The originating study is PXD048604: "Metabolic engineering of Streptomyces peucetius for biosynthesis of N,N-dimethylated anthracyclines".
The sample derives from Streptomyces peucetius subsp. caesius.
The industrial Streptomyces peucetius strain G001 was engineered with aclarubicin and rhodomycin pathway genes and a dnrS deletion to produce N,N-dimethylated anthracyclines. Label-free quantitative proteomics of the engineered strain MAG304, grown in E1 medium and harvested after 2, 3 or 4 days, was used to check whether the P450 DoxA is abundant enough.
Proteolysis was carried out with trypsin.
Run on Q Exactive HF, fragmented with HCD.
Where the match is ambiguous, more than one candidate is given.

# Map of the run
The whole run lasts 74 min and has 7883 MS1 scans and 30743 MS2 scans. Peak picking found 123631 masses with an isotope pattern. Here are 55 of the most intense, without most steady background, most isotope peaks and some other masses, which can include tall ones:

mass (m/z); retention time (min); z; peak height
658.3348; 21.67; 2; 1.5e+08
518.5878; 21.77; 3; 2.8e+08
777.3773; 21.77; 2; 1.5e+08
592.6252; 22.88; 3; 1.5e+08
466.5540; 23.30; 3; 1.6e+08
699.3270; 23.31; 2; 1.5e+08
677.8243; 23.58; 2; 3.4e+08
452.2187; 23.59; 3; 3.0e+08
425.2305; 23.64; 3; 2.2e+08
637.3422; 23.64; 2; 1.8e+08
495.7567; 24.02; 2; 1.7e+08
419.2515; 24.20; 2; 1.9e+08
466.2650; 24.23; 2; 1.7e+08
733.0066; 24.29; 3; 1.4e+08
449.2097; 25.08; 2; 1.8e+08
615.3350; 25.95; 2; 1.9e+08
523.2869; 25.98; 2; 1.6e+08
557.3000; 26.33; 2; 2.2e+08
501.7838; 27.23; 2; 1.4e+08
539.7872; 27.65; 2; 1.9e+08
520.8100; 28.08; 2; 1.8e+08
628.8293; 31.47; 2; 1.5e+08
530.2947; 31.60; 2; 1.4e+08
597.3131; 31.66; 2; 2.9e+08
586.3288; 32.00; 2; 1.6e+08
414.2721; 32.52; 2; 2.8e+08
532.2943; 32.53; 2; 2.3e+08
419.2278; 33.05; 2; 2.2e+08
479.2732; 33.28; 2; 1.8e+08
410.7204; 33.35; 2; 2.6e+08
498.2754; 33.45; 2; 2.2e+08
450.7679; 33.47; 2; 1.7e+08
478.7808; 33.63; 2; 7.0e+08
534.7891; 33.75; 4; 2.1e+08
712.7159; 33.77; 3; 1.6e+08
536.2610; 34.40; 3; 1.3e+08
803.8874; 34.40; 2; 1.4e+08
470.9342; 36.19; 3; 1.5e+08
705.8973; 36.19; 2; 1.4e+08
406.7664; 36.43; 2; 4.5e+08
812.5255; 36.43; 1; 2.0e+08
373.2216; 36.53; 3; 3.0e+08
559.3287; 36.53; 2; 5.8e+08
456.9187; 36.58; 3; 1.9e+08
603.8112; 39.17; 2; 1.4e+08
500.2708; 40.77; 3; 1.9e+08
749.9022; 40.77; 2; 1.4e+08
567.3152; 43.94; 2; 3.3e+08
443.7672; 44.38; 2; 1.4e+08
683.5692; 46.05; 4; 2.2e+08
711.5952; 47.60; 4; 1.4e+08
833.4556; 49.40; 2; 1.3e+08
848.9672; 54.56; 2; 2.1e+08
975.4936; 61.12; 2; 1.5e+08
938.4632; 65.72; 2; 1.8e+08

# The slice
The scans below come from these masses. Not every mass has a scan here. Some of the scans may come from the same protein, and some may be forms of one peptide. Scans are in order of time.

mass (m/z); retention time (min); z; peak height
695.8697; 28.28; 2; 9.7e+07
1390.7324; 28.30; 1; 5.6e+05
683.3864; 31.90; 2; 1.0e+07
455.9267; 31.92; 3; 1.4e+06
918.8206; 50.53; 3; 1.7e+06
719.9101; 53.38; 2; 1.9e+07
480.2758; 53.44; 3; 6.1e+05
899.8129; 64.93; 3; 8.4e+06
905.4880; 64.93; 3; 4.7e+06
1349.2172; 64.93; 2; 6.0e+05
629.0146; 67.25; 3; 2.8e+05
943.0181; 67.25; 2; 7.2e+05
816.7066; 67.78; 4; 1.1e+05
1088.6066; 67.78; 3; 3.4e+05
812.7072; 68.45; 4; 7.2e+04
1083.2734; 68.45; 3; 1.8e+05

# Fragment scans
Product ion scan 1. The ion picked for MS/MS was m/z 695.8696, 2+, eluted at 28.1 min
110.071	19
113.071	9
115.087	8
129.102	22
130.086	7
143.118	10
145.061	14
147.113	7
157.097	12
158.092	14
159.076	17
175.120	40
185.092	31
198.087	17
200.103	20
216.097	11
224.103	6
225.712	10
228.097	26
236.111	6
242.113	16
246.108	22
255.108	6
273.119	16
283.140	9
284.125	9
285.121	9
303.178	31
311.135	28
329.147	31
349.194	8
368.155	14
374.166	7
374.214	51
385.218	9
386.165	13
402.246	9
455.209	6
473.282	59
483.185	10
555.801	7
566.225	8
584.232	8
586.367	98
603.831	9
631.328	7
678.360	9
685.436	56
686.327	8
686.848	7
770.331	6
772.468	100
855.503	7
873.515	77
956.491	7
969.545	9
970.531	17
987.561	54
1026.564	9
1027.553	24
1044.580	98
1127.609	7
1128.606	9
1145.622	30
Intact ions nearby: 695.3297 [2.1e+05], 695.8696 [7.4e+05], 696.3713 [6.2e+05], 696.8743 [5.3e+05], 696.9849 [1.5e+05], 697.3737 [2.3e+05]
Peak annotations: {"y1 +R": 175.12, "y3 +GA": 303.18, "y4 +A": 374.21, "y5 +V": 473.28, "y6 +I": 586.37, "y7 +V": 685.44, "y8 +S": 772.47, "y9 +T": 873.52, "y10 +N": 987.56, "y11 +G": 1044.58, "y12 +T": 1145.62, "b2 +SG": 145.06, "b3 +T": 246.11, "y1-NH3": 158.09, "y9-H2O": 855.50, "y10-H2O": 969.55, "y10-NH3": 970.53, "y11-H2O": 1026.56, "y11-NH3": 1027.55, "y12-H2O": 1127.61, "y12-NH3": 1128.61, "b3-H2O": 228.10, "b4-H2O": 329.15, "b5-H2O": 386.17, "int. GT": 159.08, "int. NT-H2O": 198.09, "int. AGA": 200.10, "int. NT": 216.10, "int. TGN-H2O": 255.11, "int. TGN": 273.12, "int. TTGN": 374.17}
Rank 1: SGTTGNTSVIVAGAR
Conf.: firm
Protein: Probable acetyl-CoA acetyltransferase (OGH68_25190, A0ABY6IBR1)

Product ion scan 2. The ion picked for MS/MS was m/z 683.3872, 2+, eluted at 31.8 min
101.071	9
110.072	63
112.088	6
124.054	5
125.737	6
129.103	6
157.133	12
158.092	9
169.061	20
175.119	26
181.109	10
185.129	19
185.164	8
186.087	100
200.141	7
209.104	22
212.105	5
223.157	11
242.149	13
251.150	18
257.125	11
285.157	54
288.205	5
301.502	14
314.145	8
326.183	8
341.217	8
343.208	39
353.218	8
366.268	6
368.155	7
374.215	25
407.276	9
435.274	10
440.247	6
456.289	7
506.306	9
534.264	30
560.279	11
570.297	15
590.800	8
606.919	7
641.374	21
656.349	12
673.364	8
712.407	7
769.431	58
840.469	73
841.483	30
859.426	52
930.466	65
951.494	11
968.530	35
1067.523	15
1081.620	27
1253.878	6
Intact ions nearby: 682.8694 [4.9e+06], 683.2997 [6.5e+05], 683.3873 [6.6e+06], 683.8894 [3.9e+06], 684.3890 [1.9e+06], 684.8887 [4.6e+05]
Peak annotations: {"y1 +R": 175.12, "y3 +PA": 343.21, "y4 +I": 456.29, "y6 +GQ": 641.37, "y7 +A": 712.41, "y8 +G": 769.43, "y9 +A": 840.47, "y10 +Q": 968.53, "y11 +L": 1081.62, "b2 +GQ": 186.09, "b3 +V": 285.16, "y3-NH3": 326.18, "y10-NH3": 951.49, "b2-NH3": 169.06, "a2": 158.09, "int. LQ": 242.15, "int. QAG": 257.13, "int. GAGQ": 314.15, "int. QVL": 341.22, "immonium Q": 101.07, "immonium R-NH3": 112.09}
Rank 1: GQVLQAGAGQIPAR
Conf.: firm
Protein: Probable acetyl-CoA acetyltransferase (OGH68_25190, A0ABY6IBR1)

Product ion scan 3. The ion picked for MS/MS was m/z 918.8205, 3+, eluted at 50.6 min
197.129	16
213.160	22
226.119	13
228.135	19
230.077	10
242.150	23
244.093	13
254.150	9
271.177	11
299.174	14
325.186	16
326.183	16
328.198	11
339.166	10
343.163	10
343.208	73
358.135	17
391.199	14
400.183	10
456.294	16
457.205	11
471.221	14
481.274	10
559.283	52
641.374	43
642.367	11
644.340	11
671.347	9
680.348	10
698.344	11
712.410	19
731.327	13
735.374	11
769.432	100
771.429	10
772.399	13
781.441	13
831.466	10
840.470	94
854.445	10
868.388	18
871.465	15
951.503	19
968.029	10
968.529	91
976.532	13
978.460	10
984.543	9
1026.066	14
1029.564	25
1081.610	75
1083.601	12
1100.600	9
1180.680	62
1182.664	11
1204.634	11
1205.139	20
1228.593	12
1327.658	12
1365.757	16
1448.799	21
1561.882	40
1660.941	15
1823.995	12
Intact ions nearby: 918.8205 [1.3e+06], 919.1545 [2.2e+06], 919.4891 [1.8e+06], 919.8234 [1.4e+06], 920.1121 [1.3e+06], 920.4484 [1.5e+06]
Peak annotations: no ion series assigned
Rank 1: no confident match

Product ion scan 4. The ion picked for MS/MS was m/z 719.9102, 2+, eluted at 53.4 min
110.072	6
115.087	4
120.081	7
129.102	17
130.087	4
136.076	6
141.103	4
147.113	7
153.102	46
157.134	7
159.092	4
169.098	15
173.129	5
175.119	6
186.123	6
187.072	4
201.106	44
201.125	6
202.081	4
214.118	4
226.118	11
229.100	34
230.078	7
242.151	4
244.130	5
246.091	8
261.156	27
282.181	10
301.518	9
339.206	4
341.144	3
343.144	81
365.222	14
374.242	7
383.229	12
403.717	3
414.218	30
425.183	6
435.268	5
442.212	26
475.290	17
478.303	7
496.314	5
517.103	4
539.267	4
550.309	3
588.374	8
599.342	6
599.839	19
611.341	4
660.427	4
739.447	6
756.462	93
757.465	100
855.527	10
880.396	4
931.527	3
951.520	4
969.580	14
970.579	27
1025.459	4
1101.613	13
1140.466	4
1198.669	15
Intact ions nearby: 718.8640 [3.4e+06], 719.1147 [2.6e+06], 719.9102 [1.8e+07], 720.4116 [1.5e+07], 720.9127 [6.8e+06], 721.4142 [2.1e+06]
Peak annotations: {"y1 +K": 147.11, "y2 +N": 261.16, "y3 +I": 374.24, "y4 +T": 475.29, "y5 +L": 588.37, "y7 +PA": 756.46, "y8 +V": 855.53, "y9 +N": 969.58, "y11^2 +PM": 599.34, "b3 +AGI": 242.15, "b4 +P": 339.21, "y1-H2O": 129.10, "y1-NH3": 130.09, "y2-NH3": 244.13, "y7-NH3": 739.45, "int. PAL": 282.18, "int. PMN": 343.14, "int. PALT": 383.23, "int. PMNV": 442.21, "int. PALTI": 496.31, "int. PMNVP": 539.27}
Rank 1: AGIPMNVPALTINK
Conf.: firm
Protein: Probable acetyl-CoA acetyltransferase (OGH68_25190, A0ABY6IBR1)

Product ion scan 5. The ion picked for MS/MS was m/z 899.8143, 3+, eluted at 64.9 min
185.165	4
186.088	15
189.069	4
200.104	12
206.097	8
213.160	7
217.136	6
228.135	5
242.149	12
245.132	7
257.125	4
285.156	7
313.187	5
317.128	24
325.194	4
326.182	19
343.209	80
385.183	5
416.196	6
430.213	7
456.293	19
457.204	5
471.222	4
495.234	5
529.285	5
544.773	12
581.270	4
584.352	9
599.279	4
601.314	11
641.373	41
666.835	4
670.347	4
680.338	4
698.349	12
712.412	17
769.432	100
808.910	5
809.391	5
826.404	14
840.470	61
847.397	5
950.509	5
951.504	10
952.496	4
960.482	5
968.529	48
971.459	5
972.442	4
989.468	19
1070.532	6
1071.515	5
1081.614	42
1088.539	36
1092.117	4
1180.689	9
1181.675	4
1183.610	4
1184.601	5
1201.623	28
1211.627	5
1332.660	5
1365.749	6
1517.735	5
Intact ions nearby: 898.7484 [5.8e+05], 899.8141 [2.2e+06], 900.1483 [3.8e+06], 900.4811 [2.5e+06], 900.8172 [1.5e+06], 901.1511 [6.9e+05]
Against scan 2, the neutral mass is about 1331.66 Da heavier. The peaks in common include scan 2's y3, y4, y6, y7, y8, y9, y10 and y11. Shifted by that mass: scan 2's b2 to 1517.74 (b15 here).
Peak annotations: {"y3 +PAR": 343.21, "y4 +I": 456.29, "y5 +Q": 584.35, "y6 +G": 641.37, "y7 +A": 712.41, "y8 +G": 769.43, "y9 +A": 840.47, "y10 +Q": 968.53, "y11 +L": 1081.61, "y12 +V": 1180.69, "y14 +GQ": 1365.75, "b3 +AGI": 242.15, "b6 +GGD": 471.22, "b7 +Q": 599.28, "b8 +V": 698.35, "b9 +Q": 826.40, "b10 +Y": 989.47, "b11 +V": 1088.54, "b12 +I": 1201.62, "b13 +M": 1332.66, "b15 +GQ": 1517.74, "y3-NH3": 326.18, "y10-NH3": 951.50, "b7-H2O": 581.27, "b8-H2O": 680.34, "b10-H2O": 971.46, "b10-NH3": 972.44, "b11-H2O": 1070.53, "b11-NH3": 1071.52, "b12-H2O": 1183.61, "b12-NH3": 1184.60, "int. VI-CO": 185.17, "int. GQ": 186.09, "int. MG": 189.07, "int. QA": 200.10, "int. VI": 213.16, "int. IM-CO": 217.14, "int. QV": 228.14, "int. IM": 245.13, "int. QAG": 257.13, "int. GQV": 285.16, "int. LQA": 313.19, "int. MGQ": 317.13, "int. MGQV": 416.20, "int. IMGQ": 430.21}
Rank 1: AGIGGDQVQYVIMGQVLQAGAGQIPAR
Conf.: firm
Protein: Probable acetyl-CoA acetyltransferase (OGH68_25190, A0ABY6IBR1)

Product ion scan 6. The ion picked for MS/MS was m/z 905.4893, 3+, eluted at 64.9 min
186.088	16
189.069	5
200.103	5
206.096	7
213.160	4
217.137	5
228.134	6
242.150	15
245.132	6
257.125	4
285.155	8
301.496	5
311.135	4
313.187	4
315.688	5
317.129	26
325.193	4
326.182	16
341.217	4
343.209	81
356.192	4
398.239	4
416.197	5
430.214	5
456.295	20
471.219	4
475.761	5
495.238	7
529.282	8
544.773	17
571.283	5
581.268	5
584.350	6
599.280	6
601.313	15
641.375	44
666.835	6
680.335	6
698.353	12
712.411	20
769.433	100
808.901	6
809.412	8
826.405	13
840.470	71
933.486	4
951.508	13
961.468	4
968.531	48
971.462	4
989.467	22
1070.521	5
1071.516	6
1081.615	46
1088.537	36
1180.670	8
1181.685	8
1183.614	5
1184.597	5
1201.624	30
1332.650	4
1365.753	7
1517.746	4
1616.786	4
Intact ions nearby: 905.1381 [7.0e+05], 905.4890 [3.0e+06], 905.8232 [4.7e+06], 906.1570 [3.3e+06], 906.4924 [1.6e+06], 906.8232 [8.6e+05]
Peak annotations: {"y3 +PAR": 343.21, "y4 +I": 456.30, "y5 +Q": 584.35, "y6 +G": 641.38, "y7 +A": 712.41, "y8 +G": 769.43, "y9 +A": 840.47, "y10 +Q": 968.53, "y11 +L": 1081.62, "y12 +V": 1180.67, "y14 +GQ": 1365.75, "b3 +AGI": 242.15, "b5 +GG": 356.19, "b6 +D": 471.22, "b7 +Q": 599.28, "b8 +V": 698.35, "b9 +Q": 826.41, "b10 +Y": 989.47, "b11 +V": 1088.54, "b12 +I": 1201.62, "y3-NH3": 326.18, "y10-NH3": 951.51, "b7-H2O": 581.27, "b8-H2O": 680.34, "b10-H2O": 971.46, "b11-H2O": 1070.52, "b11-NH3": 1071.52, "b12-H2O": 1183.61, "b12-NH3": 1184.60, "a7": 571.28, "int. GQ": 186.09, "int. QA": 200.10, "int. VI": 213.16, "int. QV": 228.13, "int. QAG": 257.13, "int. GQV": 285.16, "int. LQA": 313.19, "int. QVL": 341.22, "int. GQVL": 398.24}
Rank 1: AGIGGDQVQYVIM[Oxidation]GQVLQAGAGQIPAR isolated at M+1
Conf.: good
Protein: Probable acetyl-CoA acetyltransferase (OGH68_25190, A0ABY6IBR1)

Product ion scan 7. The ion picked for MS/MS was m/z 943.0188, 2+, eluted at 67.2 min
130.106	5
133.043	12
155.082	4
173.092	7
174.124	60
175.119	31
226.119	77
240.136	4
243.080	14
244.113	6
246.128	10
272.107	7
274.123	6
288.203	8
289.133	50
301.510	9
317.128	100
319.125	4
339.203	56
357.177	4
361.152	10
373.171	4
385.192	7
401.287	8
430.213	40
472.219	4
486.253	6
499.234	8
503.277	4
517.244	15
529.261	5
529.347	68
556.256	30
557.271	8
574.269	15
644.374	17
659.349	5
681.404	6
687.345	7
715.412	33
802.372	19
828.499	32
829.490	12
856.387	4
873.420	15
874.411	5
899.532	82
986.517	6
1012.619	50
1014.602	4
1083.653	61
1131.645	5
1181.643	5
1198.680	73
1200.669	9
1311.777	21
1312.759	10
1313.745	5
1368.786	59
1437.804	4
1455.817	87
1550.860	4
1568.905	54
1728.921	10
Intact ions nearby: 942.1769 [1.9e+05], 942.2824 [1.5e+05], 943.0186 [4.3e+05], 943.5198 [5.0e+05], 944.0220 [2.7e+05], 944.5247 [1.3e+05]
Peak annotations: {"y1 +R": 175.12, "y2 +I": 288.20, "y3 +L": 401.29, "y4 +Q": 529.35, "y5 +D": 644.37, "y6 +A": 715.41, "y7 +L": 828.50, "y8 +A": 899.53, "y9 +I": 1012.62, "y10 +A": 1083.65, "y11 +D": 1198.68, "y12 +L": 1311.78, "y13 +G": 1368.79, "y14 +S": 1455.82, "y15 +L": 1568.91, "y16 +C[Carbamidomethyl]": 1728.92, "b2 +[Carbamidomethyl]-VC[Carbamidomethyl]": 317.13, "b3 +L": 430.21, "b4 +S": 517.24, "b5 +G": 574.27, "b6 +L": 687.35, "b7 +D": 802.37, "b8 +A": 873.42, "y11-NH3": 1181.64, "y14-H2O": 1437.80, "b4-H2O": 499.23, "b5-H2O": 556.26, "a2": 289.13, "int. C[Carbamidomethyl]L-CO": 246.13, "int. C[Carbamidomethyl]L": 274.12, "int. DQL": 357.18, "int. C[Carbamidomethyl]LS": 361.15, "int. SGLD": 373.17, "immonium C(cam)": 133.04}
Rank 1: [Carbamidomethyl]-VC[Carbamidomethyl]LSGLDAIALADQLIR
Conf.: good
Protein: Probable acetyl-CoA acetyltransferase (OGH68_25190, A0ABY6IBR1)

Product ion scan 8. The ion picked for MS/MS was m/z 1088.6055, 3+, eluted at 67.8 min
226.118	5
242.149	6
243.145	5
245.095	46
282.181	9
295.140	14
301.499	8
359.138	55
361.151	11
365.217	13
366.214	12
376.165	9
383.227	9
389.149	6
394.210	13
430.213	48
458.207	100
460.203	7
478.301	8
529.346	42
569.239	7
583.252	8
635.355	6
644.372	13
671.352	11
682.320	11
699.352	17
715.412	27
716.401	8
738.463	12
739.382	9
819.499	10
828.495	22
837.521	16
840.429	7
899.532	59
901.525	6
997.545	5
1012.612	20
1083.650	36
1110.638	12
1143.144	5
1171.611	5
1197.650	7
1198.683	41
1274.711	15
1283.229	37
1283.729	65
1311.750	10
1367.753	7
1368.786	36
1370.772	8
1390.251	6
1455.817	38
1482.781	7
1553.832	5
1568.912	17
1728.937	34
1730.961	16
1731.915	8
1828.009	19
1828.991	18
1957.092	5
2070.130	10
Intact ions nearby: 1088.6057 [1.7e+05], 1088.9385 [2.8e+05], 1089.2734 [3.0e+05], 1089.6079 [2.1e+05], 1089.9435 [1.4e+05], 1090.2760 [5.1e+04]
Relative to scan 7, this peptide measures about 1378.77 Da heavier. Shared peaks include that scan's y9, y10, y11, y12, y13, y14, y15 and y16.
Peak annotations: {"y4": 529.35, "y5 +D": 644.37, "y6 +A": 715.41, "y7 +L": 828.50, "y8 +A": 899.53, "y9 +I": 1012.61, "y10 +A": 1083.65, "y11 +D": 1198.68, "y12 +L": 1311.75, "y13 +G": 1368.79, "y14 +S": 1455.82, "y15 +L": 1568.91, "y16 +C[Carbamidomethyl]": 1728.94, "y17 +V": 1828.01, "y19 +NK": 2070.13, "y24^2": 1283.23, "b3 +AGI": 242.15, "b7": 699.35, "y24-NH3^2": 1274.71, "b6-NH3": 583.25, "b7-CH4SO": 635.36, "b7-NH3": 682.32, "a7": 671.35, "int. NK": 243.15, "int. PM[Oxidation]": 245.10, "int. PAL": 282.18, "int. PM[Oxidation]N": 359.14, "int. PALT": 383.23, "int. PM[Oxidation]NV": 458.21, "y24^2 13C": 1283.73}
Rank 1: AGIPM[Oxidation]NVPALTINKVC[Carbamidomethyl]LSGLDAIALADQLIR
Conf.: firm
Protein: Probable acetyl-CoA acetyltransferase (OGH68_25190, A0ABY6IBR1)

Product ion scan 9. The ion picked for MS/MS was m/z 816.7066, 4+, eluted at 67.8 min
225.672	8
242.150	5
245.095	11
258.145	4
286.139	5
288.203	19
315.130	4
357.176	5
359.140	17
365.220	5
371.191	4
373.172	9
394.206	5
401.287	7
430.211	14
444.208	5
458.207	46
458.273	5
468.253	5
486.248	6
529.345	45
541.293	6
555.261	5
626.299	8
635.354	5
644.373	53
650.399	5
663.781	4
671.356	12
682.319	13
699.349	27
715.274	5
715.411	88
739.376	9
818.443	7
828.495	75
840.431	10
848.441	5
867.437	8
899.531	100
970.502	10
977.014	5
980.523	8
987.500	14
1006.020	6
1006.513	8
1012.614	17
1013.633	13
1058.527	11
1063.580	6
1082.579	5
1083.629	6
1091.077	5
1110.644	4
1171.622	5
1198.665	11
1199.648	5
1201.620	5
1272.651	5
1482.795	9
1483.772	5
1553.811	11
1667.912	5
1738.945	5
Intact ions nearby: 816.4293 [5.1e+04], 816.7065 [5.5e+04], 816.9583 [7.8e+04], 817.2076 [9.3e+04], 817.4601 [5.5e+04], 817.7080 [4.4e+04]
The same neutral mass as scan 8, in a different charge state and at about the same time. Shared peaks include that scan's b3, b7, y4, y5, y6, y7, y8 and y9.
Peak annotations: {"y2 +IR": 288.20, "y3 +L": 401.29, "y4 +Q": 529.35, "y5 +D": 644.37, "y6 +A": 715.41, "y7 +L": 828.50, "y8 +A": 899.53, "y9 +I": 1012.61, "b3 +AGI": 242.15, "b7": 699.35, "b9 +PA": 867.44, "b10 +L": 980.52, "b16^2": 848.44, "b19^2 +LSG": 977.01, "b21^2 +LD": 1091.08, "b7-CH4SO": 635.35, "b7-NH3": 682.32, "a7": 671.36, "int. PM[Oxidation]": 245.10, "int. LSG": 258.15, "int. GLD": 286.14, "int. ADQ": 315.13, "int. DQL": 357.18, "int. PM[Oxidation]N": 359.14, "int. DAIA": 371.19, "int. SGLD": 373.17, "int. PM[Oxidation]NV": 458.21, "int. PM[Oxidation]NVP": 555.26, "int. PM[Oxidation]NVPA": 626.30}
Rank 1: AGIPM[Oxidation]NVPALTINKVC[Carbamidomethyl]LSGLDAIALADQLIR
Conf.: firm
Protein: Probable acetyl-CoA acetyltransferase (OGH68_25190, A0ABY6IBR1)

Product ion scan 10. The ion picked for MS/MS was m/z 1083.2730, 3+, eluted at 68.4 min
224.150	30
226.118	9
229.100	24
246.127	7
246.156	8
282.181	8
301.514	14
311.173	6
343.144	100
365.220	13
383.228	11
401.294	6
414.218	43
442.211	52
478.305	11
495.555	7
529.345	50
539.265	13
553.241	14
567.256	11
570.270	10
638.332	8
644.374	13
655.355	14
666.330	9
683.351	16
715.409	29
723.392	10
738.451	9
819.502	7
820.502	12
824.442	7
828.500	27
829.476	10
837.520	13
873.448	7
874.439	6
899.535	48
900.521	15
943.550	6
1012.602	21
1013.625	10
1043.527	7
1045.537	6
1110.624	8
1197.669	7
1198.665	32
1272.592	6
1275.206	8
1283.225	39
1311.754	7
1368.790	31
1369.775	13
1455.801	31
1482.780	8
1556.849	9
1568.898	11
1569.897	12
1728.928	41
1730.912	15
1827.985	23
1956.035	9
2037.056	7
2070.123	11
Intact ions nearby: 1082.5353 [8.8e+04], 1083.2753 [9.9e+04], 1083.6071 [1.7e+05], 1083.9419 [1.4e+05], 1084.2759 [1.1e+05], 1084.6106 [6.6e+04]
Against scan 8, this peptide measures about 16.00 Da lighter. The peaks in common include scan 8's y12, y13, y14, y15, y16, y17, y19 and y24^2. Shifted by that mass: scan 8's b7 to 683.35.
Peak annotations: {"y3 +LIR": 401.29, "y4 +Q": 529.35, "y5 +D": 644.37, "y6 +A": 715.41, "y7 +L": 828.50, "y8 +A": 899.54, "y9 +I": 1012.60, "y11 +DA": 1198.67, "y12 +L": 1311.75, "y13 +G": 1368.79, "y14 +S": 1455.80, "y15 +L": 1568.90, "y16 +C[Carbamidomethyl]": 1728.93, "y17 +V": 1827.99, "y19 +NK": 2070.12, "y24^2": 1283.23, "b7": 683.35, "b6-NH3": 567.26, "b7-NH3": 666.33, "a7": 655.36, "int. PM": 229.10, "int. PAL": 282.18, "int. NVP": 311.17, "int. PMN": 343.14, "int. PALT": 383.23, "int. PMNV": 442.21, "int. PMNVP": 539.27, "y15 13C": 1569.90}
Rank 1: AGIPMNVPALTINKVC[Carbamidomethyl]LSGLDAIALADQLIR
Conf.: firm
Protein: Probable acetyl-CoA acetyltransferase (OGH68_25190, A0ABY6IBR1)

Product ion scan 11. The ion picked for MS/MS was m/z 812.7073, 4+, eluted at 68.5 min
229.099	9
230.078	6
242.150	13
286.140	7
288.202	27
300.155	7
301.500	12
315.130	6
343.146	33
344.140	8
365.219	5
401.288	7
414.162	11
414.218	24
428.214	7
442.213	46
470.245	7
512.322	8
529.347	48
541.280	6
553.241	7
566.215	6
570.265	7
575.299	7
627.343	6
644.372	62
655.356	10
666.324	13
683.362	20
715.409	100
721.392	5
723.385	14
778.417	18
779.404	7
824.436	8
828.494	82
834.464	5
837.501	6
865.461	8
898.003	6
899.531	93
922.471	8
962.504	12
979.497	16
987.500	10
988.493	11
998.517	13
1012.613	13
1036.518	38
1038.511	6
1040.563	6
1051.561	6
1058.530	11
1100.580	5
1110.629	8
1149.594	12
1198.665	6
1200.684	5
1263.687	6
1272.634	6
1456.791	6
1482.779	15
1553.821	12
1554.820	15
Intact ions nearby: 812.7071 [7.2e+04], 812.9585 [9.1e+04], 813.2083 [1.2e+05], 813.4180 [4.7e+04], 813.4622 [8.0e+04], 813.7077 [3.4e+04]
The same neutral mass as scan 10, in a different charge state and at about the same time. Shared peaks include scan 10's y3, y4, y5, y6, y7, y8, y9 and y11.
Peak annotations: {"y2 +IR": 288.20, "y3 +L": 401.29, "y4 +Q": 529.35, "y5 +D": 644.37, "y6 +A": 715.41, "y7 +L": 828.49, "y8 +A": 899.53, "y9 +I": 1012.61, "y11 +DA": 1198.67, "b3 +AGI": 242.15, "b5 +PM": 470.25, "b7 +NV": 683.36, "y4-NH3": 512.32, "y5-NH3": 627.34, "b7-NH3": 666.32, "a7": 655.36, "int. PM": 229.10, "int. GLD": 286.14, "int. LDA": 300.16, "int. ADQ": 315.13, "int. PMN": 343.15, "int. LADQ": 428.21, "int. PMNV": 442.21}
Rank 1: AGIPMNVPALTINKVC[Carbamidomethyl]LSGLDAIALADQLIR
Conf.: good
Protein: Probable acetyl-CoA acetyltransferase (OGH68_25190, A0ABY6IBR1)

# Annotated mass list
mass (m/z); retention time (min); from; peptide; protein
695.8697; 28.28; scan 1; SGTTGNTSVIVAGAR; Probable acetyl-CoA acetyltransferase (A0ABY6IBR1)
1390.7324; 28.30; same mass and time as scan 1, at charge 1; SGTTGNTSVIVAGAR; Probable acetyl-CoA acetyltransferase (A0ABY6IBR1)
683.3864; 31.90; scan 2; GQVLQAGAGQIPAR; Probable acetyl-CoA acetyltransferase (A0ABY6IBR1)
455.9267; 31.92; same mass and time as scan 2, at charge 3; GQVLQAGAGQIPAR; Probable acetyl-CoA acetyltransferase (A0ABY6IBR1)
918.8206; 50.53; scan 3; no label; -
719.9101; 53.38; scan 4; AGIPMNVPALTINK; Probable acetyl-CoA acetyltransferase (A0ABY6IBR1)
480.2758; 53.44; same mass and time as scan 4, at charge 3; AGIPMNVPALTINK; Probable acetyl-CoA acetyltransferase (A0ABY6IBR1)
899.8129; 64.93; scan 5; AGIGGDQVQYVIMGQVLQAGAGQIPAR; Probable acetyl-CoA acetyltransferase (A0ABY6IBR1)
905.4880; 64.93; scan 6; AGIGGDQVQYVIM[Oxidation]GQVLQAGAGQIPAR isolated at M+1; Probable acetyl-CoA acetyltransferase (A0ABY6IBR1)
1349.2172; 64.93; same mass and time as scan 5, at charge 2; AGIGGDQVQYVIMGQVLQAGAGQIPAR; Probable acetyl-CoA acetyltransferase (A0ABY6IBR1)
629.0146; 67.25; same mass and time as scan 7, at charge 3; [Carbamidomethyl]-VC[Carbamidomethyl]LSGLDAIALADQLIR; Probable acetyl-CoA acetyltransferase (A0ABY6IBR1)
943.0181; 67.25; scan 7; [Carbamidomethyl]-VC[Carbamidomethyl]LSGLDAIALADQLIR; Probable acetyl-CoA acetyltransferase (A0ABY6IBR1)
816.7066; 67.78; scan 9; AGIPM[Oxidation]NVPALTINKVC[Carbamidomethyl]LSGLDAIALADQLIR; Probable acetyl-CoA acetyltransferase (A0ABY6IBR1)
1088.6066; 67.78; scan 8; AGIPM[Oxidation]NVPALTINKVC[Carbamidomethyl]LSGLDAIALADQLIR; Probable acetyl-CoA acetyltransferase (A0ABY6IBR1)
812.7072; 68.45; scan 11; AGIPMNVPALTINKVC[Carbamidomethyl]LSGLDAIALADQLIR; Probable acetyl-CoA acetyltransferase (A0ABY6IBR1)
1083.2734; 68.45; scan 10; AGIPMNVPALTINKVC[Carbamidomethyl]LSGLDAIALADQLIR; Probable acetyl-CoA acetyltransferase (A0ABY6IBR1)

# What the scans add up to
- Scans 1, 2, 4, 5, 6, 7, 8, 9, 10 and 11: 6 peptides of Probable acetyl-CoA acetyltransferase (OGH68_25190, A0ABY6IBR1). These scans cover residues 2-16, 46-72 and 78-108 of its 400 residues.